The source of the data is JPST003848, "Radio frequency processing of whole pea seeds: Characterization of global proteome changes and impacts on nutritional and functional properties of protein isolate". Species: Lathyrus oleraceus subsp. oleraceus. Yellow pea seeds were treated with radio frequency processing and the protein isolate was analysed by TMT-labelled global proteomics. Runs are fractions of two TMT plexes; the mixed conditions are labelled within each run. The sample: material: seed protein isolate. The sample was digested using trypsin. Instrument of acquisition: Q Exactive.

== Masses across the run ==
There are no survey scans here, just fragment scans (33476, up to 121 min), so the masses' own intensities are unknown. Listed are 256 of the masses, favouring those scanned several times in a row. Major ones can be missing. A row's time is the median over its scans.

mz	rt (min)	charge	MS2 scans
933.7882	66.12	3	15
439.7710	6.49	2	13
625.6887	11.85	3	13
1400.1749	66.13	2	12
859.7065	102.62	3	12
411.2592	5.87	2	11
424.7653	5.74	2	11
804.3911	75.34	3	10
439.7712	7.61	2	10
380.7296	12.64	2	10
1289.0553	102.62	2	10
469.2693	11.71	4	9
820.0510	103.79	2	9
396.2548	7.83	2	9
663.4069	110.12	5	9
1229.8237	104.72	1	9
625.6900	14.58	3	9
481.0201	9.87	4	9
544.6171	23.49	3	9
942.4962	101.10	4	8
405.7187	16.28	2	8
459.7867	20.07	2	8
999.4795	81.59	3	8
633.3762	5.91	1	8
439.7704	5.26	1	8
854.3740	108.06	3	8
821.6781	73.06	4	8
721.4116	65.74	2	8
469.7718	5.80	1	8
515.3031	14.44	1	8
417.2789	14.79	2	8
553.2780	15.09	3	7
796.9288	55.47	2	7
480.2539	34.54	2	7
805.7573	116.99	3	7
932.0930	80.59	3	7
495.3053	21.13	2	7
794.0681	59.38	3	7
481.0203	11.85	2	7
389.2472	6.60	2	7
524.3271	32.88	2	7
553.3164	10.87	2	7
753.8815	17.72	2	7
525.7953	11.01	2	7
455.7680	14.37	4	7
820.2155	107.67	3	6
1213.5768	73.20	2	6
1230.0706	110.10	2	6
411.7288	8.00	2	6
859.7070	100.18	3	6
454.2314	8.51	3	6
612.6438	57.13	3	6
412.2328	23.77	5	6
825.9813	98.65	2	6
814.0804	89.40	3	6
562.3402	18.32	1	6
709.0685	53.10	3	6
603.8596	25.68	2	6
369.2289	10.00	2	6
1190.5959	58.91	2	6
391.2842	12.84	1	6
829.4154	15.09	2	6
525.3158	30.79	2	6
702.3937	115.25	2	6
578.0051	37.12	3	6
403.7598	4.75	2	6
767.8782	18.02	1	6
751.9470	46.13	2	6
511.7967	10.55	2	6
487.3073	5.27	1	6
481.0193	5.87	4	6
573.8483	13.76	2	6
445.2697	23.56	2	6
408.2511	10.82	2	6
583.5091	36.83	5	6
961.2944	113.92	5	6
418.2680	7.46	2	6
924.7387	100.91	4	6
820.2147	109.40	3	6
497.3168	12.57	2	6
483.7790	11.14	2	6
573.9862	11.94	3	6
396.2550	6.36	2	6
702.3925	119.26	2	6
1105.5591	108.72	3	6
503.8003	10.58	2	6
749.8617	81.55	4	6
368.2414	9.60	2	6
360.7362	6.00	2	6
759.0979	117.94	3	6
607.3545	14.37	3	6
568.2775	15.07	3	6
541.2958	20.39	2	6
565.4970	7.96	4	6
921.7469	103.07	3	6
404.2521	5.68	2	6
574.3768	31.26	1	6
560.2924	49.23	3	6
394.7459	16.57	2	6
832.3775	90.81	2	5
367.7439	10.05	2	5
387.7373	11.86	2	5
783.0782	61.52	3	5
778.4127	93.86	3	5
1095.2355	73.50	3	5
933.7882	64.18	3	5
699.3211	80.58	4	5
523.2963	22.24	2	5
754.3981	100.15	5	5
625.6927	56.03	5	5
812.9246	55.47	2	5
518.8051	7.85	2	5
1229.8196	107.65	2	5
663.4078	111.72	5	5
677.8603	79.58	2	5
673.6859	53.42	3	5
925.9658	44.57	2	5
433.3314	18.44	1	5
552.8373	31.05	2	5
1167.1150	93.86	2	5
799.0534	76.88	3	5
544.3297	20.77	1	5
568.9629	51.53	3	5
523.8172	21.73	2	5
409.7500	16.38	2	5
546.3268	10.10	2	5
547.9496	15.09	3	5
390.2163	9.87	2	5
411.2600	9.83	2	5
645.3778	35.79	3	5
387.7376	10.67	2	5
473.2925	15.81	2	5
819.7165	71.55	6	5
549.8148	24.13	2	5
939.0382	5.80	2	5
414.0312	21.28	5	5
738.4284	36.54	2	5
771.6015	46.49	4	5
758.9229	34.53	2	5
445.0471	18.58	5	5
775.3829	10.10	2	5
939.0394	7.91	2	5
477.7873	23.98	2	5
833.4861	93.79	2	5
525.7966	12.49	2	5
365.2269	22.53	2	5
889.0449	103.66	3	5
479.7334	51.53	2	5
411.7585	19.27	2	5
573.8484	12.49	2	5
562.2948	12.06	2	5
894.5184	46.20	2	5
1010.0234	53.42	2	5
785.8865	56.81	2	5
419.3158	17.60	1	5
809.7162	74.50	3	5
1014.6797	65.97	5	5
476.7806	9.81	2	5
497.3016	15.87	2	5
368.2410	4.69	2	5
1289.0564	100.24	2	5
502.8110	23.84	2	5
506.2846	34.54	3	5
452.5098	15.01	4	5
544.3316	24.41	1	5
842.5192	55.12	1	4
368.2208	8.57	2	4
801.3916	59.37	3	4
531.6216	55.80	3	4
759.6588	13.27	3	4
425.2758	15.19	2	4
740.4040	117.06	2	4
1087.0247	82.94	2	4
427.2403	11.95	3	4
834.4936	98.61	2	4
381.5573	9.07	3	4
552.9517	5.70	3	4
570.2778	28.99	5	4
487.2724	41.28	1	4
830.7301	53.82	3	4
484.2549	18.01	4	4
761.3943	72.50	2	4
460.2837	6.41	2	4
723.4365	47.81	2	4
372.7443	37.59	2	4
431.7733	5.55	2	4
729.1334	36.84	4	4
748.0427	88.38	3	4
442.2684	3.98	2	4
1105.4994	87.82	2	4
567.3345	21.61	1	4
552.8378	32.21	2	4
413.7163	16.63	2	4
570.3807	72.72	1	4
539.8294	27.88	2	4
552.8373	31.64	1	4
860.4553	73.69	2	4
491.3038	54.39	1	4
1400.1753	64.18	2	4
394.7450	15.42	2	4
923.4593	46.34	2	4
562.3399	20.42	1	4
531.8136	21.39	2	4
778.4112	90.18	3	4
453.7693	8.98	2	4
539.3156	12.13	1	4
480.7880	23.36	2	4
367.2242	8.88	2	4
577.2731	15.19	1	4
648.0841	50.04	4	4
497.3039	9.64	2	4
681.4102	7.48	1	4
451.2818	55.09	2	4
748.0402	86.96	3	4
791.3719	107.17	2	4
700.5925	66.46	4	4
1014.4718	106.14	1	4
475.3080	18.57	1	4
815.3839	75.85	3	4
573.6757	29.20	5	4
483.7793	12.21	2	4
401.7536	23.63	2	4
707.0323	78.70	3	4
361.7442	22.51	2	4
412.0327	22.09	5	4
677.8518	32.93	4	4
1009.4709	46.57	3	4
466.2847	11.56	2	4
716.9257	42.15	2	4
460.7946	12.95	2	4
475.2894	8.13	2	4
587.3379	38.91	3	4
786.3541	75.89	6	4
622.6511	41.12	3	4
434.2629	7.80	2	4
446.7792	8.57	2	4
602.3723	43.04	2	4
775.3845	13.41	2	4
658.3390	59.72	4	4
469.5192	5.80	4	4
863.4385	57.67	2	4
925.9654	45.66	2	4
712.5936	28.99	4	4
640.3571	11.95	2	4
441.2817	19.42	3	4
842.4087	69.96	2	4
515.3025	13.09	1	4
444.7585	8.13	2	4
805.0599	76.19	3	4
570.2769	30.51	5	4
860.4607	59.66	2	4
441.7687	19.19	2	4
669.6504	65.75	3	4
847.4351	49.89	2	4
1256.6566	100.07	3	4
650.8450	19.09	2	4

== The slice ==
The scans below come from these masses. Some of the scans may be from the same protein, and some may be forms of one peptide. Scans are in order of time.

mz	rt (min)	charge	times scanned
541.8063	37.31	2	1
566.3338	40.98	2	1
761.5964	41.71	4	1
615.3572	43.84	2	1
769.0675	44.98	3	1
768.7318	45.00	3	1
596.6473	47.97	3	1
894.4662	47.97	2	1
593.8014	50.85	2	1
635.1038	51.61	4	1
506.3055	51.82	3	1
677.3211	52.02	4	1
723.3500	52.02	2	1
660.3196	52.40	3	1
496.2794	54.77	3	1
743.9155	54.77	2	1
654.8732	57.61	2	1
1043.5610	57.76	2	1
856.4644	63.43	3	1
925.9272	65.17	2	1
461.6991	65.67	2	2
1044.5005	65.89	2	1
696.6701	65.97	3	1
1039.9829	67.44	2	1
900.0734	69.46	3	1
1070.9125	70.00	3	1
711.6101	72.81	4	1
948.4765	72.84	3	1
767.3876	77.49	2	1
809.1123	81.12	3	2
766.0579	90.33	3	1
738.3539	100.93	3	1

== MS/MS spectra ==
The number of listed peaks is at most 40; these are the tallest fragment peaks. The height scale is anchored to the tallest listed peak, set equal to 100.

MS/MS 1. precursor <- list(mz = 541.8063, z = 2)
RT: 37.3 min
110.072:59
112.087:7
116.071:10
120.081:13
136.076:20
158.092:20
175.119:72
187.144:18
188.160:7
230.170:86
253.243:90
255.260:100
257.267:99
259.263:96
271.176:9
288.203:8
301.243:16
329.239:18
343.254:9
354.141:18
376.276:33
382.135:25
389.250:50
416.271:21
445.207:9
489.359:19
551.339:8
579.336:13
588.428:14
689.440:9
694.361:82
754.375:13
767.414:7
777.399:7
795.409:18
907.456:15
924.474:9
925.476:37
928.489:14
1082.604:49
Putative peptide: (+229.16)-VSYDTLR
ID confidence: strong
Protein: Fasciclin-like arabinogalactan protein 17 (KIW84_031157, A0A9D5AX43)
Fragment assignments: 112.09 imm(R-NH3) | 136.08 imm(Y) | 158.09 y1-NH3 | 175.12 y1 | 230.17 whole tag | 271.18 y2-NH3 | 288.20 y2 | 301.24 a1 | 329.24 b1 | 389.25 y3 | 416.27 b2 | 551.34 a3 | 579.34 b3 | 694.36 b4 | 754.38 y6 | 767.41 a5 | 777.40 b5-H2O | 795.41 b5 | 1082.60 parent

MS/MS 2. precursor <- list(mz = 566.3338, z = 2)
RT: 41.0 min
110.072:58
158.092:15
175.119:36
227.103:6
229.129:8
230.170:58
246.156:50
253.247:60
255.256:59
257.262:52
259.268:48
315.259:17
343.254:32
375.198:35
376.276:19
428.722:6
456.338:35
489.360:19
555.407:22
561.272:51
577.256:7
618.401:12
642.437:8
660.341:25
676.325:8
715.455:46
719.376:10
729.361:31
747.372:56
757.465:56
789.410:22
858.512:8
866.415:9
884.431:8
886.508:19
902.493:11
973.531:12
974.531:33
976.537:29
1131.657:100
Putative peptide: (+229.16)-LLVSDEAR
ID confidence: very strong
Protein: ATP synthase subunit d, mitochondrial (KIW84_065019, A0A9D4WDD3)
Fragment assignments: 158.09 y1-NH3 | 175.12 y1 | 229.13 y2-NH3 | 230.17 whole tag | 246.16 y2 | 315.26 a1 | 343.25 b1 | 375.20 y3 | 456.34 b2 | 555.41 b3 | 577.26 y5 | 642.44 b4 | 676.33 y6 | 757.47 b5 | 789.41 y7 | 858.51 a6 | 886.51 b6 | 1131.66 parent

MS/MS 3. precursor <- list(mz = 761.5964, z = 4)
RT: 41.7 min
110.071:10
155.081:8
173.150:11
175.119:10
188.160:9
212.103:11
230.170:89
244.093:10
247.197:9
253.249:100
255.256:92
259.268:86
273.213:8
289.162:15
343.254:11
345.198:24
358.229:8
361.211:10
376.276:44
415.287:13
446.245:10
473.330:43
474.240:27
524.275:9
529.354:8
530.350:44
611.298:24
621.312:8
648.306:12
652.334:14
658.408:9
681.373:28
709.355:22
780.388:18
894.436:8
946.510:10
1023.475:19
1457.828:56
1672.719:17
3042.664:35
Putative peptide: (+229.16)-MYQGAGGEAGGAM(+15.99)DDDGPTAGSGSGAGPK(+229.16)
ID confidence: strong
Protein: Heat shock cognate 70 kDa protein 2 (KIW84_075943, A0A9D4VXS2)
Fragment assignments: 230.17 whole tag | 244.09 internal-GGE | 361.21 b1 | 376.28 y1 | 473.33 y2 | 524.28 b2 | 530.35 y3 | 652.33 b3 | 658.41 y5 | 709.36 b4 | 780.39 b5 | 894.44 b7 | 946.51 y9 | 1023.48 b8

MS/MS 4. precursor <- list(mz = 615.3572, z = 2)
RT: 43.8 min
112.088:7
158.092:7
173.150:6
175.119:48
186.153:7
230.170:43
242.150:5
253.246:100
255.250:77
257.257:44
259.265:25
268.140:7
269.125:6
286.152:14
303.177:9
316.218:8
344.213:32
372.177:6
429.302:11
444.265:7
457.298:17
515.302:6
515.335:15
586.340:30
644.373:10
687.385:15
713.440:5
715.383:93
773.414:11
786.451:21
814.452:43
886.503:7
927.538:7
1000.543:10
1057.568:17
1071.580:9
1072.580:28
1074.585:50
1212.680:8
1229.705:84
Putative peptide: (+229.16)-NIEEVIQR
ID confidence: very strong
Protein: aldehyde dehydrogenase (NAD(+)) (KIW84_043710, A0A9D5APG0)
Fragment assignments: 112.09 imm(R-NH3) | 158.09 y1-NH3 | 175.12 y1 | 230.17 whole tag | 286.15 y2-NH3 | 303.18 y2 | 316.22 a1 | 344.21 b1 | 372.18 internal-IEE | 429.30 a2 | 457.30 b2 | 515.34 y4 | 586.34 b3 | 644.37 y5 | 687.39 a4 | 715.38 b4 | 773.41 y6 | 814.45 b5 | 886.50 y7 | 927.54 b6 | 1229.71 parent

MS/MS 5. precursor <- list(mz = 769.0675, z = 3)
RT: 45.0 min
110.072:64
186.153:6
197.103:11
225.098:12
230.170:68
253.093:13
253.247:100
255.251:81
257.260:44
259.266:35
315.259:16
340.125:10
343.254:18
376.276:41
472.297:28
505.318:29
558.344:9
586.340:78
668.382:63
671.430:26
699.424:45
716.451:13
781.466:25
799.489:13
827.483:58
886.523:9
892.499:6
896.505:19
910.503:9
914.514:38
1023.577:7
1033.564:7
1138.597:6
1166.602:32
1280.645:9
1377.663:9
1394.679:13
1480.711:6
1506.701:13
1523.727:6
Putative peptide: (+229.16)-IENLQSHDNNEIYEK(+229.16) as its M+1 isotope
ID confidence: strong
Protein: Importin subunit alpha (KIW84_014366, A0A9D5BN01)
Fragment assignments: 110.07 imm(H) | 197.10 internal-SH-CO | 225.10 internal-SH | 230.17 whole tag | 253.09 internal-HD | 315.26 a1 | 340.13 internal-SHD | 343.25 b1 | 376.28 y1 | 472.30 b2 | 505.32 y2 | 558.34 a3 | 586.34 b3 | 668.38 y3 | 671.43 a4 | 699.42 b4 | 781.47 y4 | 799.49 a5 | 827.48 b5 | 886.52 a6 | 892.50 y5-H2O | 896.51 b6-H2O | 910.50 y5 | 914.51 b6 | 1033.56 b7-H2O | 1138.60 y7 | 1166.60 b8 | 1280.65 b9 | 1377.66 b10-NH3 | 1394.68 b10 | 1506.70 b11-NH3 | 1523.73 b11

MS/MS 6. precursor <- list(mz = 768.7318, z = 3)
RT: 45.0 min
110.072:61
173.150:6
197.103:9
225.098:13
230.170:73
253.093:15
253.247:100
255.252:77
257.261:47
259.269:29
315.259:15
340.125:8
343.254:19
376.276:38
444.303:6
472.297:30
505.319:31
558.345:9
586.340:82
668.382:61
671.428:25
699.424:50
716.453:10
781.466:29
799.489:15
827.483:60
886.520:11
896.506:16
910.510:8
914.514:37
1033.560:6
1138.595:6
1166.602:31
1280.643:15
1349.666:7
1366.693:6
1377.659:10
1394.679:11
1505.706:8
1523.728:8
Putative peptide: (+229.16)-IENLQSHDNNEIYEK(+229.16)
ID confidence: very strong
Protein: Importin subunit alpha (KIW84_014366, A0A9D5BN01)
Fragment assignments: 110.07 imm(H) | 197.10 internal-SH-CO | 225.10 internal-SH | 230.17 whole tag | 253.09 internal-HD | 315.26 a1 | 340.13 internal-SHD | 343.25 b1 | 376.28 y1 | 444.30 a2 | 472.30 b2 | 505.32 y2 | 558.35 a3 | 586.34 b3 | 668.38 y3 | 671.43 a4 | 699.42 b4 | 781.47 y4 | 799.49 a5 | 827.48 b5 | 886.52 a6 | 896.51 b6-H2O | 910.51 y5 | 914.51 b6 | 1033.56 b7-H2O | 1138.60 y7 | 1166.60 b8 | 1280.64 b9 | 1366.69 a10 | 1377.66 b10-NH3 | 1394.68 b10 | 1505.71 b11-H2O | 1523.73 b11

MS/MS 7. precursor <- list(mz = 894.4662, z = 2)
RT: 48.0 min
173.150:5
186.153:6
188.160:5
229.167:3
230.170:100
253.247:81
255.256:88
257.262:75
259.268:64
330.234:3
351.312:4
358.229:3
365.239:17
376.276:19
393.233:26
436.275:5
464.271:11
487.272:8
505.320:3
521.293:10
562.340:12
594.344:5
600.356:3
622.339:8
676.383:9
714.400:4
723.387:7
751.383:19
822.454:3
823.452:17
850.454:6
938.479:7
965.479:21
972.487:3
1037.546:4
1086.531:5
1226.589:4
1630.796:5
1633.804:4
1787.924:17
Putative peptide: (+229.16)-YAGTEVDFNGEK(+229.16)
ID confidence: very strong
Protein: 20 kDa chaperonin, chloroplastic (KIW84_013778, A0A9D5GY82)
Fragment assignments: 230.17 whole tag | 365.24 a1 | 376.28 y1 | 393.23 b1 | 436.28 a2 | 464.27 b2 | 505.32 y2 | 521.29 b3 | 562.34 y3 | 594.34 a4 | 622.34 b4 | 676.38 y4 | 723.39 a5 | 751.38 b5 | 822.45 a6 | 823.45 y5 | 850.45 b6 | 938.48 y6 | 965.48 b7 | 1037.55 y7 | 1226.59 b9 | 1787.92 parent

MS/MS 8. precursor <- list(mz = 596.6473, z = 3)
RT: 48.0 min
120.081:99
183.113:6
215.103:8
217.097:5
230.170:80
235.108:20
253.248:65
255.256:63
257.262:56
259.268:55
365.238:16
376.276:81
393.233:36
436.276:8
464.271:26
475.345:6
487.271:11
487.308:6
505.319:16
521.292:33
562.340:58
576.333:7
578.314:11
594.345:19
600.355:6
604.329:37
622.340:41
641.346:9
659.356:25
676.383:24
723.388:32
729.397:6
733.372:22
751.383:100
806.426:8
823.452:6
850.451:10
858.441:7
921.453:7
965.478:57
Same neutral mass as scan 7, in a different charge state and at about the same time. Shared peaks include scan 7's b5, b6, b7, y1, y2, y3, y4 and y5.
Putative peptide: (+229.16)-YAGTEVDFNGEK(+229.16)
ID confidence: very strong
Protein: 20 kDa chaperonin, chloroplastic (KIW84_013778, A0A9D5GY82)
Fragment assignments: 120.08 imm(F) | 215.10 internal-VD | 230.17 whole tag | 365.24 a1 | 376.28 y1 | 393.23 b1 | 436.28 a2 | 464.27 b2 | 487.31 y2-H2O | 505.32 y2 | 521.29 b3 | 562.34 y3 | 594.35 a4 | 604.33 b4-H2O | 622.34 b4 | 659.36 y4-NH3 | 676.38 y4 | 723.39 a5 | 733.37 b5-H2O | 751.38 b5 | 806.43 y5-NH3 | 823.45 y5 | 850.45 b6 | 921.45 y6-NH3 | 965.48 b7

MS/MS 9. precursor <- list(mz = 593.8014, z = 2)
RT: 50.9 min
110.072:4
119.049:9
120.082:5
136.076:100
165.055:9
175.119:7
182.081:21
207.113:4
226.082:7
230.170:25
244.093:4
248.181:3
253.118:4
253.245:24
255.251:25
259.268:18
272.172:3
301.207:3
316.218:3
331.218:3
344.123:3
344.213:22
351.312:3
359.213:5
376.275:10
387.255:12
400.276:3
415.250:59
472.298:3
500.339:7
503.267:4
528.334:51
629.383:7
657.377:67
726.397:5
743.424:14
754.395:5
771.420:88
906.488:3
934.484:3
Putative peptide: (+229.16)-NALENYAY
ID confidence: very strong
Protein: Heat shock cognate 70 kDa protein 2 (KIW84_075943, A0A9D4VXS2)
Fragment assignments: 136.08 imm(Y) | 182.08 y1 | 226.08 internal-EN-H2O | 230.17 whole tag | 244.09 internal-EN | 253.12 y2 | 316.22 a1 | 344.21 b1 | 387.26 a2 | 415.25 b2 | 500.34 a3 | 528.33 b3 | 629.38 a4 | 657.38 b4 | 743.42 a5 | 754.40 b5-NH3 | 771.42 b5 | 906.49 a6 | 934.48 b6

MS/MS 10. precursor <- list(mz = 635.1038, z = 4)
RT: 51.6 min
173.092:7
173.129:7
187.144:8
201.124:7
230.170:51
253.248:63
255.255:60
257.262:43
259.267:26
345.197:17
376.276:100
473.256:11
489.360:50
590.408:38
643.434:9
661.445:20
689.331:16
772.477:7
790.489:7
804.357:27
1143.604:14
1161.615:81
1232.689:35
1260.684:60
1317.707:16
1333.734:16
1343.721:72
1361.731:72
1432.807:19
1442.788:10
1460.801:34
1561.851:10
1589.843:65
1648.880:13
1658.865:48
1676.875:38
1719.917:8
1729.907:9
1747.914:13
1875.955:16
Putative peptide: (+229.16)-DQTDDK(+229.16)VTVESAEATLK(+229.16)
ID confidence: very strong
Protein: Isocitrate dehydrogenase [NADP] (KIW84_021451, A0A9D4YBP9)
Fragment assignments: 173.09 internal-AT | 173.13 internal-VT-CO | 201.12 internal-VT | 230.17 whole tag | 345.20 b1 | 376.28 y1 | 473.26 b2 | 489.36 y2 | 590.41 y3 | 643.43 y4-H2O | 661.45 y4 | 689.33 b4 | 772.48 y5-H2O | 790.49 y5 | 804.36 b5 | 1143.60 b6-H2O | 1161.62 b6 | 1232.69 a7 | 1260.68 b7 | 1333.73 a8 | 1343.72 b8-H2O | 1361.73 b8 | 1432.81 a9 | 1442.79 b9-H2O | 1460.80 b9 | 1561.85 a10 | 1589.84 b10 | 1648.88 a11 | 1658.87 b11-H2O | 1676.88 b11 | 1719.92 a12 | 1729.91 b12-H2O | 1747.91 b12

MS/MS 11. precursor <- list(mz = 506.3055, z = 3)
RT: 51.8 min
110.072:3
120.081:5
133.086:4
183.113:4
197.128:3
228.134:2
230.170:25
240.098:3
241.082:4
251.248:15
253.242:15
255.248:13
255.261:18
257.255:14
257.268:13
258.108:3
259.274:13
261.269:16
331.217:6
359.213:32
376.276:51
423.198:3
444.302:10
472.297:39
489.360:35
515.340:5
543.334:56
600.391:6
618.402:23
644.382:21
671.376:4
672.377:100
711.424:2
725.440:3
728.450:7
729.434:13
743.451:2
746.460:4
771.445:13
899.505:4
Putative peptide: (+229.16)-EIAEVQELK(+229.16)
ID confidence: very strong
Protein: ATP synthase subunit d, mitochondrial (KIW84_065019, A0A9D4WDD3)
Fragment assignments: 228.13 internal-VQ | 230.17 whole tag | 240.10 internal-QE-H2O | 258.11 internal-QE | 331.22 a1 | 359.21 b1 | 376.28 y1 | 444.30 a2 | 472.30 b2 | 489.36 y2 | 515.34 a3 | 543.33 b3 | 600.39 y3-H2O | 618.40 y3 | 644.38 a4 | 672.38 b4 | 728.45 y4-H2O | 729.43 y4-NH3 | 743.45 a5 | 746.46 y4 | 771.45 b5 | 899.51 b6

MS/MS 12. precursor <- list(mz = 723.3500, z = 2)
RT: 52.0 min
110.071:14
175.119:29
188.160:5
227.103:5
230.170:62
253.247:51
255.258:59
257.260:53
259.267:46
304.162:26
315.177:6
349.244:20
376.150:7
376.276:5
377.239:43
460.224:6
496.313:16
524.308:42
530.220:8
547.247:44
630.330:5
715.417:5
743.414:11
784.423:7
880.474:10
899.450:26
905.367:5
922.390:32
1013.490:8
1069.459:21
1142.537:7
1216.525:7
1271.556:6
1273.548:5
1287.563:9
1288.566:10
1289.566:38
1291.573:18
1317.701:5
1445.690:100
Putative peptide: (+229.16)-FFPYDNEER
ID confidence: very strong
Protein: p54 protein (p54, O49927)
Fragment assignments: 175.12 y1 | 230.17 whole tag | 304.16 y2 | 349.24 a1 | 376.15 internal-PYD | 377.24 b1 | 496.31 a2 | 524.31 b2 | 530.22 y4-NH3 | 547.25 y4 | 784.42 b4 | 899.45 b5 | 905.37 y7-NH3 | 922.39 y7 | 1013.49 b6 | 1069.46 y8 | 1142.54 b7 | 1445.69 parent

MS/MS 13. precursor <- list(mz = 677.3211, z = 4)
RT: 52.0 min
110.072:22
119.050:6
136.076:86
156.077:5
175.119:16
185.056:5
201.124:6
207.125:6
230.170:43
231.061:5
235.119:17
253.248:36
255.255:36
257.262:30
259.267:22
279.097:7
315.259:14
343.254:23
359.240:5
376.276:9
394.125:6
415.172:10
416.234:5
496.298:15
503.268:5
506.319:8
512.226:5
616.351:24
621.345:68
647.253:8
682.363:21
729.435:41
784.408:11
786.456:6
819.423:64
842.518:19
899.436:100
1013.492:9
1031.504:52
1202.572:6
Putative peptide: not identified

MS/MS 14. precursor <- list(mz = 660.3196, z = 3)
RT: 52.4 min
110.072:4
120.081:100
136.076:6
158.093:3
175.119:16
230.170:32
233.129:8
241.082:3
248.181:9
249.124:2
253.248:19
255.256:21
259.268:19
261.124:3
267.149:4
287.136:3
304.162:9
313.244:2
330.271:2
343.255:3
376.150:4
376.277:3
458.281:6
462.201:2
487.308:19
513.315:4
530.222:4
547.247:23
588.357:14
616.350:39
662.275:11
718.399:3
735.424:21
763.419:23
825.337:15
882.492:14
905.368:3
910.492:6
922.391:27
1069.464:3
Against scan 12, this peptide measures about 533.25 Da heavier. The peaks in common include scan 12's y1, y2, y4, y7 and y8. Shifted by that mass: that scan's b1 to 910.49 (b5 here).
Putative peptide: K(+229.16)EEFFFPYDNEER
ID confidence: strong
Not ruled out: (+229.16)-KEEFFFPYDNEER, very weak
Protein: p54 protein (p54, O49927)
Fragment assignments (best match): 120.08 imm(F) | 136.08 imm(Y) | 158.09 y1-NH3 | 175.12 y1 | 230.17 whole tag | 233.13 internal-PY-CO | 261.12 internal-PY | 287.14 y2-NH3 | 304.16 y2 | 330.27 a1 | 376.15 internal-PYD | 487.31 b2 | 530.22 y4-NH3 | 547.25 y4 | 588.36 a3 | 616.35 b3 | 662.28 y5 | 735.42 a4 | 763.42 b4 | 825.34 y6 | 882.49 a5 | 905.37 y7-NH3 | 910.49 b5 | 922.39 y7 | 1069.46 y8

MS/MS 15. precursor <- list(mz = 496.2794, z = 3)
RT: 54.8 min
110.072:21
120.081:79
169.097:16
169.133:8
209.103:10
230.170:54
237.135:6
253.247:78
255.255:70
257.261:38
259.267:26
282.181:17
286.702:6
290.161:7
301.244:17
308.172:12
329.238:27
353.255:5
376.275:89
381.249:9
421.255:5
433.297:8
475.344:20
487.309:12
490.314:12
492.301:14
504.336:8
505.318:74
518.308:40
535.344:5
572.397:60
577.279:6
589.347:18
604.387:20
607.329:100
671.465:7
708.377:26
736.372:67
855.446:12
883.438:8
Putative peptide: (+229.16)-VYDEFVEK(+229.16)
ID confidence: very strong
Protein: aldehyde dehydrogenase (NAD(+)) (KIW84_043710, A0A9D5APG0)
Fragment assignments: 120.08 imm(F) | 230.17 whole tag | 301.24 a1 | 329.24 b1 | 376.28 y1 | 487.31 y2-H2O | 492.30 b2 | 505.32 y2 | 604.39 y3 | 607.33 b3 | 708.38 a4 | 736.37 b4 | 855.45 a5 | 883.44 b5

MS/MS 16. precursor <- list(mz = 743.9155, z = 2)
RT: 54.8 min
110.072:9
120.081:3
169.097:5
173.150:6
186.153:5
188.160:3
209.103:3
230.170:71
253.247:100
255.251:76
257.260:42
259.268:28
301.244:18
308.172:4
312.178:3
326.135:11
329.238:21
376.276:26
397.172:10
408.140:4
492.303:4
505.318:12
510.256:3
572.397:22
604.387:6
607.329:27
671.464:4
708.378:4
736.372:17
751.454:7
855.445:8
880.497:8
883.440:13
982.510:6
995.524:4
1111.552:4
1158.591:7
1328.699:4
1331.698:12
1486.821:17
Same neutral mass as scan 15, at another charge and at about the same time. Recurring here: scan 15's b1, b2, b3, b4, b5, y1, y2 and y3.
Putative peptide: (+229.16)-VYDEFVEK(+229.16)
ID confidence: very strong
Protein: aldehyde dehydrogenase (NAD(+)) (KIW84_043710, A0A9D5APG0)
Fragment assignments: 120.08 imm(F) | 230.17 whole tag | 301.24 a1 | 329.24 b1 | 376.28 y1 | 408.14 internal-YDE | 492.30 b2 | 505.32 y2 | 604.39 y3 | 607.33 b3 | 708.38 a4 | 736.37 b4 | 751.45 y4 | 855.45 a5 | 880.50 y5 | 883.44 b5 | 982.51 b6 | 995.52 y6 | 1111.55 b7 | 1158.59 y7 | 1486.82 parent

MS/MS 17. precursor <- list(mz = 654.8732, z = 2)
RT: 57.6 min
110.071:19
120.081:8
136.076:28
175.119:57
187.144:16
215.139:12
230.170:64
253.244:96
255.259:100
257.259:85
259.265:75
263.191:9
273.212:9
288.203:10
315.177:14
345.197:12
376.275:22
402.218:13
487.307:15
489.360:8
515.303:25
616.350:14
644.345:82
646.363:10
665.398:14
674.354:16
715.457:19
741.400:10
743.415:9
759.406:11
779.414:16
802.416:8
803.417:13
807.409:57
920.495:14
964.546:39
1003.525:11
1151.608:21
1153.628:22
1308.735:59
Putative peptide: (+229.16)-DGLEYITLR
ID confidence: very strong
Protein: 20 kDa chaperonin, chloroplastic (KIW84_013778, A0A9D5GY82)
Fragment assignments: 136.08 imm(Y) | 175.12 y1 | 230.17 whole tag | 288.20 y2 | 345.20 b1 | 402.22 b2 | 487.31 a3 | 515.30 b3 | 616.35 a4 | 644.35 b4 | 646.36 parent-NH3^2+ | 665.40 y5 | 779.41 a5 | 807.41 b5 | 920.50 b6 | 964.55 y8 | 1003.53 b7-H2O | 1308.74 parent

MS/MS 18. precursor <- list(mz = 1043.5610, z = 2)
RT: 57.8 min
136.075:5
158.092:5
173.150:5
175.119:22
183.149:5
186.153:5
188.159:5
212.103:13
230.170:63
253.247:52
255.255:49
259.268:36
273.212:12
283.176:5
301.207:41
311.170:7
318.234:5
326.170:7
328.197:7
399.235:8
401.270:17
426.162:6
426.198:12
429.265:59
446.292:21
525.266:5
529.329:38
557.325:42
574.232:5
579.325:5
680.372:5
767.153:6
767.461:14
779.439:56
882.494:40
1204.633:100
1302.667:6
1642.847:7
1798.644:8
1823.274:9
Putative peptide: (+229.16)-AQQPIDPNVDVTYAGLR
ID confidence: very strong
Protein: Glycine-rich protein (KIW84_023675, A0A9D5BC28)
Fragment assignments: 136.08 imm(Y) | 158.09 y1-NH3 | 175.12 y1 | 212.10 internal-PN | 230.17 whole tag | 273.21 a1 | 301.21 b1 | 311.17 internal-PNV | 326.17 internal-PID | 328.20 y3-NH3 | 399.24 y4-NH3 | 401.27 a2 | 426.20 internal-DPNV | 429.27 b2 | 525.27 internal-PNVDV | 529.33 a3 | 557.33 b3 | 579.33 y5 | 680.37 y6 | 767.46 b5 | 779.44 y7 | 882.49 b6 | 1204.63 y11

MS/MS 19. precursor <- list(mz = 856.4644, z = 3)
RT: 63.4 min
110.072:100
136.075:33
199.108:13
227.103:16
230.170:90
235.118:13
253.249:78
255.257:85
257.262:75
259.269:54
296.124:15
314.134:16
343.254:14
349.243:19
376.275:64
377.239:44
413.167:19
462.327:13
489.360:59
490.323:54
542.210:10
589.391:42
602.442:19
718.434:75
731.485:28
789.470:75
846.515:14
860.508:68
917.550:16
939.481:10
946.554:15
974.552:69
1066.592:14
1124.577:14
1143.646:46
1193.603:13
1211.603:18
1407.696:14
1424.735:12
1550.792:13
Putative peptide: (+229.16)-FIVEAANHPTDPEADEILK(+229.16)
ID confidence: very strong
Protein: Glutamate dehydrogenase (KIW84_032986, A0A9D4XVG4)
Fragment assignments: 110.07 imm(H) | 199.11 internal-PT | 227.10 internal-PE | 230.17 whole tag | 235.12 internal-HP | 296.12 internal-PTD-H2O | 314.13 internal-PTD | 349.24 a1 | 376.28 y1 | 377.24 b1 | 413.17 internal-DPEA | 462.33 a2 | 489.36 y2 | 490.32 b2 | 542.21 internal-PEADE | 589.39 b3 | 602.44 y3 | 718.43 b4 | 731.49 y4 | 789.47 b5 | 846.52 y5 | 860.51 b6 | 917.55 y6 | 946.55 a7 | 974.55 b7 | 1143.65 y8 | 1424.74 b11

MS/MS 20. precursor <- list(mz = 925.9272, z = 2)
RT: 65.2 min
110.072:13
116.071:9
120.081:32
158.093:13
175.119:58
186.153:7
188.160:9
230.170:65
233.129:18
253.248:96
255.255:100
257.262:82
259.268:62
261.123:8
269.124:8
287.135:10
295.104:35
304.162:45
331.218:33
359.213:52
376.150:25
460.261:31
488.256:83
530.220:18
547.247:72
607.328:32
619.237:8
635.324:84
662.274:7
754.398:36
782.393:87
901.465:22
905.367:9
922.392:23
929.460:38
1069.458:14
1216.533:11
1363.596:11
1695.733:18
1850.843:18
Compared with scan 14, the neutral mass is about 128.10 Da lighter. Shared peaks include that scan's y1, y2, y4, y5, y7 and y8. Shifted by that mass: that scan's b2 to 359.21 (b1 here), b3 to 488.26 (b2 here), b4 to 635.32 (b3 here), b5 to 782.39 (b4 here).
Putative peptide: (+229.16)-EEFFFPYDNEER
ID confidence: very strong
Protein: p54 protein (p54, O49927)
Fragment assignments: 120.08 imm(F) | 158.09 y1-NH3 | 175.12 y1 | 230.17 whole tag | 233.13 internal-PY-CO | 261.12 internal-PY | 287.14 y2-NH3 | 304.16 y2 | 331.22 a1 | 359.21 b1 | 376.15 internal-PYD | 460.26 a2 | 488.26 b2 | 530.22 y4-NH3 | 547.25 y4 | 607.33 a3 | 619.24 internal-PYDNE | 635.32 b3 | 662.27 y5 | 754.40 a4 | 782.39 b4 | 901.47 a5 | 905.37 y7-NH3 | 922.39 y7 | 929.46 b5 | 1069.46 y8 | 1216.53 y9 | 1363.60 y10 | 1850.84 parent

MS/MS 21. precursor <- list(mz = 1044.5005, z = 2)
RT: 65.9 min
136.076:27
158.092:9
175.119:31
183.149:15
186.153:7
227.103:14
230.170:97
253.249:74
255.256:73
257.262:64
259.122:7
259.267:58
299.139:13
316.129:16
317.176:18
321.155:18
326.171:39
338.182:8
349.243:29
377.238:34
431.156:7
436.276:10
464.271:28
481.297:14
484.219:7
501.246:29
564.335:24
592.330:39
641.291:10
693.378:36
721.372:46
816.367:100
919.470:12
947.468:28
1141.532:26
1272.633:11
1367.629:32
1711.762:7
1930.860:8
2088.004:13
Putative peptide: (+229.16)-FSQEPEPIDWEYYR
ID confidence: very strong
Protein: ATP synthase subunit d, mitochondrial (KIW84_065019, A0A9D4WDD3)
Fragment assignments: 136.08 imm(Y) | 158.09 y1-NH3 | 175.12 y1 | 227.10 internal-EP | 230.17 whole tag | 316.13 internal-WE | 321.16 y2-NH3 | 326.17 internal-PID | 338.18 y2 | 349.24 a1 | 377.24 b1 | 431.16 internal-DWE | 436.28 a2 | 464.27 b2 | 484.22 y3-NH3 | 501.25 y3 | 564.34 a3 | 592.33 b3 | 641.29 internal-PIDWE | 693.38 a4 | 721.37 b4 | 816.37 y5 | 919.47 a6 | 947.47 b6 | 1141.53 y8 | 1272.63 b9 | 1367.63 y10 | 1711.76 y13 | 2088.00 parent

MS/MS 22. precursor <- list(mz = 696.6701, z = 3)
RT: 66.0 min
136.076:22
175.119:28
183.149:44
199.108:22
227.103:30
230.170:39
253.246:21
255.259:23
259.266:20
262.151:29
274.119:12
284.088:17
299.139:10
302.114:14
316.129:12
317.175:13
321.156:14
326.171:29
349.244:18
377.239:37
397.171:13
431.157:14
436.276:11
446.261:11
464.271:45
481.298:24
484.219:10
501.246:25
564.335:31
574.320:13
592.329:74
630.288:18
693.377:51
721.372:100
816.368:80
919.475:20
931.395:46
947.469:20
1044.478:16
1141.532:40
Same neutral mass as scan 21, in a different charge state and at about the same time. Shared peaks include that scan's b2, b3, b4, b6, y1, y3, y5 and y8.
Putative peptide: (+229.16)-FSQEPEPIDWEYYR
ID confidence: very strong
Protein: ATP synthase subunit d, mitochondrial (KIW84_065019, A0A9D4WDD3)
Fragment assignments: 136.08 imm(Y) | 175.12 y1 | 199.11 internal-EP-CO | 227.10 internal-EP | 230.17 whole tag | 274.12 internal-DW-CO | 302.11 internal-DW | 316.13 internal-WE | 321.16 y2-NH3 | 326.17 internal-PID | 349.24 a1 | 377.24 b1 | 431.16 internal-DWE | 436.28 a2 | 446.26 b2-H2O | 464.27 b2 | 484.22 y3-NH3 | 501.25 y3 | 564.34 a3 | 574.32 b3-H2O | 592.33 b3 | 630.29 y4 | 693.38 a4 | 721.37 b4 | 816.37 y5 | 919.48 a6 | 931.40 y6 | 947.47 b6 | 1044.48 y7 | 1141.53 y8

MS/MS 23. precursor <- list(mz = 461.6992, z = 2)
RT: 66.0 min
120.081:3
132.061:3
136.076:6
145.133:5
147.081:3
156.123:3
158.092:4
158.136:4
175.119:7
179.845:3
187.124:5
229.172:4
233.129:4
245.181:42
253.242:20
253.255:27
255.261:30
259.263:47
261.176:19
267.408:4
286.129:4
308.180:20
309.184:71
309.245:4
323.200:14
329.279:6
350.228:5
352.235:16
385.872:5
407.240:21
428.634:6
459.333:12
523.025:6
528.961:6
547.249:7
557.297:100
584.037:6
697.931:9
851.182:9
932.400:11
Putative peptide: unassigned

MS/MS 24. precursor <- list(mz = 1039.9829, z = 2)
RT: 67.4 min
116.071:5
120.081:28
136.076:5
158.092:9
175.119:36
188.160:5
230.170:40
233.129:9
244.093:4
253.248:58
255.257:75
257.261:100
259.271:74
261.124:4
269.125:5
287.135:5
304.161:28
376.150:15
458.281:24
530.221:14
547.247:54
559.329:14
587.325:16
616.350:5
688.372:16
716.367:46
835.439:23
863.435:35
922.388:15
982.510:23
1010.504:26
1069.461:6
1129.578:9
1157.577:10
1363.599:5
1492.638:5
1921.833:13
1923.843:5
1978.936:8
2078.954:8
Against scan 14, the neutral mass is about 100.01 Da heavier. Recurring here: scan 14's y1, y2, y4, y7 and y8. Shifted by that mass: that scan's b2 to 587.33, b3 to 716.37, b4 to 863.44, b5 to 1010.50.
Putative peptide: (+229.16)-K(+100.02)EEFFFPYDNEER
ID confidence: strong
Protein: p54 protein (p54, O49927)
Fragment assignments: 120.08 imm(F) | 136.08 imm(Y) | 158.09 y1-NH3 | 175.12 y1 | 230.17 whole tag | 233.13 internal-PY-CO | 244.09 internal-NE | 261.12 internal-PY | 287.14 y2-NH3 | 304.16 y2 | 376.15 internal-PYD | 458.28 b1 | 530.22 y4-NH3 | 547.25 y4 | 559.33 a2 | 587.33 b2 | 688.37 a3 | 716.37 b3 | 835.44 a4 | 863.44 b4 | 922.39 y7 | 982.51 a5 | 1010.50 b5 | 1069.46 y8 | 1129.58 a6 | 1157.58 b6 | 1363.60 y10 | 1492.64 y11 | 2078.95 parent

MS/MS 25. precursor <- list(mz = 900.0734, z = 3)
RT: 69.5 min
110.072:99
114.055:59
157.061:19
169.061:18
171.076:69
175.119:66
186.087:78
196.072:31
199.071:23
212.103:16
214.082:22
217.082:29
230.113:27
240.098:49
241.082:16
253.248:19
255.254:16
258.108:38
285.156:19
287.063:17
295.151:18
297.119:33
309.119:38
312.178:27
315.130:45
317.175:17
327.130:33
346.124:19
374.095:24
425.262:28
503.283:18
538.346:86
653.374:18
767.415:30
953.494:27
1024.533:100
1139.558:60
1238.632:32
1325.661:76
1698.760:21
Putative peptide: [+42.0106]-AGSSEEGQVISC[+45.9877]HSVDAWNDILHR
ID confidence: strong
Protein: Thioredoxin h (trxh, Q9AR82)
Fragment assignments: 110.07 imm(H) | 114.06 b1 | 171.08 b2 | 175.12 y1 | 186.09 internal-GQ | 199.07 internal-SE-H2O | 217.08 internal-SE | 230.11 a3 | 240.10 b3-H2O | 258.11 b3 | 285.16 internal-GQV | 287.06 internal-C[+45.9877]H | 295.15 y2-NH3 | 297.12 internal-EGQ-H2O | 312.18 y2 | 315.13 internal-EGQ | 327.13 b4-H2O | 346.12 internal-SEE | 374.10 internal-SC[+45.9877]H | 425.26 y3 | 538.35 y4 | 653.37 y5 | 767.42 y6 | 953.49 y7 | 1024.53 y8 | 1139.56 y9 | 1238.63 y10 | 1325.66 y11 | 1698.76 y14

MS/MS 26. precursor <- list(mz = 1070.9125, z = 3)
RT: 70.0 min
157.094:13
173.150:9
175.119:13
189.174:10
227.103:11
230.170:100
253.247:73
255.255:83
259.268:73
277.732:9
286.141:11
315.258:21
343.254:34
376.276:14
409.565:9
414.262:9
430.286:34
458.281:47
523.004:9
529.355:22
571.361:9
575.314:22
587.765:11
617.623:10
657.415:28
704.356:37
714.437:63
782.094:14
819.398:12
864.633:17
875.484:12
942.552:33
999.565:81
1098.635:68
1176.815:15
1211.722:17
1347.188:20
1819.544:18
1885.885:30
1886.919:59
Putative peptide: (+229.16)-ISVQGIDGVLLPPEEEK(+229.16)EDESP(+15.99)ISR
ID confidence: moderate
Protein: Fasciclin-like arabinogalactan protein 17 (KIW84_031157, A0A9D5AX43), if the peptide is right
Fragment assignments: 175.12 y1 | 227.10 internal-PE | 230.17 whole tag | 286.14 internal-GID | 315.26 a1 | 343.25 b1 | 430.29 b2 | 529.36 b3 | 575.31 y5 | 657.42 b4 | 704.36 y6 | 714.44 b5 | 942.55 b7 | 999.57 b8 | 1098.64 b9 | 1211.72 b10 | 1886.92 y14

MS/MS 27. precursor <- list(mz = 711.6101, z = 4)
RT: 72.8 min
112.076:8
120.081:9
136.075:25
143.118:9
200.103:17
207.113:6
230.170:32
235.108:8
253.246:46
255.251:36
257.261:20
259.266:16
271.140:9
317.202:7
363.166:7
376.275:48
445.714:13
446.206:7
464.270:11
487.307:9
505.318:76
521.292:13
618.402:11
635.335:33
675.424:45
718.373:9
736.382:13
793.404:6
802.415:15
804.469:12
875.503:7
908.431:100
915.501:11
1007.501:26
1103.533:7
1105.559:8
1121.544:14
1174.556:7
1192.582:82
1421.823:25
Putative peptide: (+229.16)-SFGNTGDVNAYAQAIDDAEGLEK(+229.16)
ID confidence: very strong
Protein: Importin subunit alpha (KIW84_014366, A0A9D5BN01)
Fragment assignments: 120.08 imm(F) | 136.08 imm(Y) | 200.10 internal-AQ | 207.11 internal-AY-CO | 230.17 whole tag | 235.11 internal-AY | 271.14 internal-AQA | 317.20 b1 | 363.17 internal-YAQ | 376.28 y1 | 464.27 b2 | 487.31 y2-H2O | 505.32 y2 | 521.29 b3 | 618.40 y3 | 635.34 b4 | 675.42 y4 | 718.37 b5-H2O | 736.38 b5 | 793.40 b6 | 804.47 y5 | 875.50 y6 | 908.43 b7 | 1007.50 b8 | 1103.53 b9-H2O | 1105.56 y8 | 1121.54 b9 | 1192.58 b10

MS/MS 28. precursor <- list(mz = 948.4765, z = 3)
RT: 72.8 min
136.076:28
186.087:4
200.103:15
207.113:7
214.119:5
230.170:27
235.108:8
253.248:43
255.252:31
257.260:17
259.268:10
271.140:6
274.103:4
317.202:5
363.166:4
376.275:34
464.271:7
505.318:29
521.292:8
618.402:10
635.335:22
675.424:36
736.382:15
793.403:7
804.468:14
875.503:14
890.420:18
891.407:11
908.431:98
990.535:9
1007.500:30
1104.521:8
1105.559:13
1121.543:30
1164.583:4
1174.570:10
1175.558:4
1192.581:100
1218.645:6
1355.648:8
Same neutral mass as scan 27, in a different charge state and at about the same time. The peaks in common include scan 27's b10, y1, y2, y3, y4, y5, y6 and y8.
Putative peptide: (+229.16)-SFGNTGDVNAYAQAIDDAEGLEK(+229.16)
ID confidence: very strong
Protein: Importin subunit alpha (KIW84_014366, A0A9D5BN01)
Fragment assignments: 136.08 imm(Y) | 186.09 internal-NA | 200.10 internal-AQ | 207.11 internal-AY-CO | 214.12 internal-VN | 230.17 whole tag | 235.11 internal-AY | 271.14 internal-AQA | 274.10 internal-TGD | 317.20 b1 | 363.17 internal-YAQ | 376.28 y1 | 464.27 b2 | 505.32 y2 | 521.29 b3 | 618.40 y3 | 635.34 b4 | 675.42 y4 | 736.38 b5 | 793.40 b6 | 804.47 y5 | 875.50 y6 | 890.42 b7-H2O | 891.41 b7-NH3 | 908.43 b7 | 990.54 y7 | 1007.50 b8 | 1104.52 b9-NH3 | 1105.56 y8 | 1121.54 b9 | 1164.58 a10 | 1174.57 b10-H2O | 1175.56 b10-NH3 | 1192.58 b10 | 1218.65 y9 | 1355.65 b11

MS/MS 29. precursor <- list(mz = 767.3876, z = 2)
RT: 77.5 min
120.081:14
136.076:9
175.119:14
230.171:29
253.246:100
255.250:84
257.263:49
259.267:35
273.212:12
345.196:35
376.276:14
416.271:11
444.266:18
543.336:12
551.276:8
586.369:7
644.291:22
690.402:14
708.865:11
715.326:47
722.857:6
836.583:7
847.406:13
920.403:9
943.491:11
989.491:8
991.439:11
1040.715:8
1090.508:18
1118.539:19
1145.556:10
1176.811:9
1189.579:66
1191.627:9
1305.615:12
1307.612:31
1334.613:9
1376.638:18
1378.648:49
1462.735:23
Putative peptide: (+229.16)-DVVFEYPITEA plus a sodium ion in place of a proton (+21.982 Da), site not determined
ID confidence: strong
Protein: 40S ribosomal protein S7 (KIW84_011020, A0A9D4YMG3)
Fragment assignments: 120.08 imm(F) | 136.08 imm(Y) | 230.17 whole tag | 345.20 b1 | 416.27 a2 | 444.27 b2 | 543.34 b3 | 690.40 b4 | 715.33 y6 | 991.44 y8 | 1090.51 y9 | 1189.58 y10

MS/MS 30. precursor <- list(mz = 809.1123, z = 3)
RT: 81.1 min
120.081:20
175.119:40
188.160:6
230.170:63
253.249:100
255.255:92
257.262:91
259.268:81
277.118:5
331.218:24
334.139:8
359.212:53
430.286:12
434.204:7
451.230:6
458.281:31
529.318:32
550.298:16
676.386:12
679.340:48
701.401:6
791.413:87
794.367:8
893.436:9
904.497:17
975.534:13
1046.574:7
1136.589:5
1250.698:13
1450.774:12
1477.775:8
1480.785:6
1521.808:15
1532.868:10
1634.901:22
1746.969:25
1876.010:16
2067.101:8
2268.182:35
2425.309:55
Putative peptide: (+229.16)-EVAFDIAAEK(+229.16)VDEVFER
ID confidence: strong
Protein: p54 protein (p54, O49927)
Fragment assignments: 120.08 imm(F) | 175.12 y1 | 230.17 whole tag | 277.12 internal-FE | 331.22 a1 | 334.14 internal-AFD | 359.21 b1 | 430.29 a2 | 434.20 y3-NH3 | 451.23 y3 | 458.28 b2 | 529.32 b3 | 550.30 y4 | 676.39 b4 | 679.34 y5 | 701.40 internal-EK(+229.16)VD | 791.41 b5 | 794.37 y6 | 893.44 y7 | 904.50 b6 | 975.53 b7 | 1046.57 b8 | 1250.70 y8 | 1450.77 y10 | 1521.81 y11 | 1532.87 b10 | 1634.90 y12 | 1746.97 b12 | 1876.01 b13 | 2067.10 y16 | 2425.31 parent

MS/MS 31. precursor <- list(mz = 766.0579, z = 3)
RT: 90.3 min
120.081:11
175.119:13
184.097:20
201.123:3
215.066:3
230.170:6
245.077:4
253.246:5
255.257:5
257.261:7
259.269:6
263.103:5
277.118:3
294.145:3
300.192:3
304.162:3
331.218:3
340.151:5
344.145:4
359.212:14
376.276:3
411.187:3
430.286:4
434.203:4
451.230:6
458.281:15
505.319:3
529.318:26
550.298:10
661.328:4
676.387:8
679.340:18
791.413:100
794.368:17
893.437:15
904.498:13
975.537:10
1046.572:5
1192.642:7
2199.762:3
Against scan 30, the neutral mass is about 129.16 Da lighter. Recurring here: scan 30's b7, b8, y1, y3, y4, y5, y6 and y7.
Putative peptide: (+229.16)-EVAFDIAAEK(+100.02)VDEVFER
ID confidence: strong
Protein: p54 protein (p54, O49927)
Fragment assignments: 120.08 imm(F) | 175.12 y1 | 230.17 whole tag | 245.08 internal-DE | 263.10 internal-FD | 277.12 internal-FE | 304.16 y2 | 331.22 a1 | 344.15 internal-VDE | 359.21 b1 | 430.29 a2 | 434.20 y3-NH3 | 451.23 y3 | 458.28 b2 | 529.32 b3 | 550.30 y4 | 676.39 b4 | 679.34 y5 | 791.41 b5 | 794.37 y6 | 893.44 y7 | 904.50 b6 | 975.54 b7 | 1046.57 b8

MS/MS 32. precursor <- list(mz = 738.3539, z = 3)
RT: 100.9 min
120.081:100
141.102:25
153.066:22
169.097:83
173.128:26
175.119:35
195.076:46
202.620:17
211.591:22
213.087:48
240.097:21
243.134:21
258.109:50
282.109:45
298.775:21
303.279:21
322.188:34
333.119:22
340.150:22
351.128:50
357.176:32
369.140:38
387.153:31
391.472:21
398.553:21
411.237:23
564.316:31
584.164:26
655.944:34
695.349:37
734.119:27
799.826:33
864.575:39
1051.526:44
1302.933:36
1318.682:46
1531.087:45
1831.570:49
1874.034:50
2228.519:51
Putative peptide: (+42.01)-STSSIDDFPAVQEVMLEFR
ID confidence: strong
Protein: Regulatory particle non-ATPase (KIW84_070623, A0A9D4ZTU3)
Fragment assignments: 120.08 imm(F) | 175.12 y1 | 213.09 b2-H2O | 322.19 y2 | 357.18 internal-VQE | 387.15 b4-H2O | 564.32 y4 | 695.35 y5 | 1051.53 y8 | 1318.68 y11

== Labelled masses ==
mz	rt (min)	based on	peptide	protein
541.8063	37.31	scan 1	(+229.16)-VSYDTLR	Fasciclin-like arabinogalactan protein 17 (A0A9D5AX43)
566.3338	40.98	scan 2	(+229.16)-LLVSDEAR	ATP synthase subunit d, mitochondrial (A0A9D4WDD3)
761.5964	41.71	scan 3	(+229.16)-MYQGAGGEAGGAM(+15.99)DDDGPTAGSGSGAGPK(+229.16)	Heat shock cognate 70 kDa protein 2 (A0A9D4VXS2)
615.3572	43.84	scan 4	(+229.16)-NIEEVIQR	aldehyde dehydrogenase (NAD(+)) (A0A9D5APG0)
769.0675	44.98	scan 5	(+229.16)-IENLQSHDNNEIYEK(+229.16) as its M+1 isotope	Importin subunit alpha (A0A9D5BN01)
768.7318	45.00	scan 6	(+229.16)-IENLQSHDNNEIYEK(+229.16)	Importin subunit alpha (A0A9D5BN01)
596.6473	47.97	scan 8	(+229.16)-YAGTEVDFNGEK(+229.16)	20 kDa chaperonin, chloroplastic (A0A9D5GY82)
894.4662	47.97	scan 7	(+229.16)-YAGTEVDFNGEK(+229.16)	20 kDa chaperonin, chloroplastic (A0A9D5GY82)
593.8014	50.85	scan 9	(+229.16)-NALENYAY	Heat shock cognate 70 kDa protein 2 (A0A9D4VXS2)
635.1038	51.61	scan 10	(+229.16)-DQTDDK(+229.16)VTVESAEATLK(+229.16)	Isocitrate dehydrogenase [NADP] (A0A9D4YBP9)
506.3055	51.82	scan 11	(+229.16)-EIAEVQELK(+229.16)	ATP synthase subunit d, mitochondrial (A0A9D4WDD3)
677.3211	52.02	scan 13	unknown	-
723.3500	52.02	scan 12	(+229.16)-FFPYDNEER	p54
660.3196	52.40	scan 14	K(+229.16)EEFFFPYDNEER (site uncertain)	p54
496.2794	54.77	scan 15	(+229.16)-VYDEFVEK(+229.16)	aldehyde dehydrogenase (NAD(+)) (A0A9D5APG0)
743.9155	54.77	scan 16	(+229.16)-VYDEFVEK(+229.16)	aldehyde dehydrogenase (NAD(+)) (A0A9D5APG0)
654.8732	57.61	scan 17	(+229.16)-DGLEYITLR	20 kDa chaperonin, chloroplastic (A0A9D5GY82)
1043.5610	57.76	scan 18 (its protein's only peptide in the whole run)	(+229.16)-AQQPIDPNVDVTYAGLR	Glycine-rich protein (A0A9D5BC28) (rests on one peptide)
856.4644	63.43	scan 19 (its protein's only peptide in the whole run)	(+229.16)-FIVEAANHPTDPEADEILK(+229.16)	Glutamate dehydrogenase (A0A9D4XVG4) (rests on one peptide)
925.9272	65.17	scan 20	(+229.16)-EEFFFPYDNEER	p54
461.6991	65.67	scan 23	unknown	-
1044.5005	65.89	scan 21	(+229.16)-FSQEPEPIDWEYYR	ATP synthase subunit d, mitochondrial (A0A9D4WDD3)
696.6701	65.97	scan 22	(+229.16)-FSQEPEPIDWEYYR	ATP synthase subunit d, mitochondrial (A0A9D4WDD3)
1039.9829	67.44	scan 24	(+229.16)-K(+100.02)EEFFFPYDNEER	p54
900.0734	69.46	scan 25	[+42.0106]-AGSSEEGQVISC[+45.9877]HSVDAWNDILHR	trxh
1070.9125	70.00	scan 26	(+229.16)-ISVQGIDGVLLPPEEEK(+229.16)EDESP(+15.99)ISR (uncertain)	Fasciclin-like arabinogalactan protein 17 (A0A9D5AX43), if the peptide is right
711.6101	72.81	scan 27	(+229.16)-SFGNTGDVNAYAQAIDDAEGLEK(+229.16)	Importin subunit alpha (A0A9D5BN01)
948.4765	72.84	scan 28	(+229.16)-SFGNTGDVNAYAQAIDDAEGLEK(+229.16)	Importin subunit alpha (A0A9D5BN01)
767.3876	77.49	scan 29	(+229.16)-DVVFEYPITEA plus a sodium ion in place of a proton (+21.982 Da), site not determined	40S ribosomal protein S7 (A0A9D4YMG3)
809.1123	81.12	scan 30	(+229.16)-EVAFDIAAEK(+229.16)VDEVFER	p54
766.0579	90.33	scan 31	(+229.16)-EVAFDIAAEK(+100.02)VDEVFER	p54
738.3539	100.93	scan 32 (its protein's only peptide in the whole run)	(+42.01)-STSSIDDFPAVQEVMLEFR	Regulatory particle non-ATPase (A0A9D4ZTU3) (rests on one peptide)

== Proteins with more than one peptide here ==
- Scans 2, 11, 21 and 22: 3 peptides of ATP synthase subunit d, mitochondrial (KIW84_065019, A0A9D4WDD3). These scans cover residues 27-34, 55-68 and 127-135 of its 168 residues.
- Scans 3 and 9: 2 peptides of Heat shock cognate 70 kDa protein 2 (KIW84_075943, A0A9D4VXS2). These scans cover residues 546-553 and 616-644 of its 649 residues.
- Scans 4, 15 and 16: 2 peptides of aldehyde dehydrogenase (NAD(+)) (KIW84_043710, A0A9D5APG0). These scans cover residues 354-361 and 452-459 of its 541 residues.
- Scans 5, 6, 27 and 28: 2 peptides of Importin subunit alpha (KIW84_014366, A0A9D5BN01). These scans cover residues 448-485 of its 529 residues.
- Scans 7, 8 and 17: 2 peptides of 20 kDa chaperonin, chloroplastic (KIW84_013778, A0A9D5GY82). These scans cover residues 129-140 and 237-245 of its 254 residues.
- Scans 12, 14, 20, 24, 30 and 31: 4 peptides of p54 protein (p54, O49927). These scans cover residues 445-474 of its 483 residues.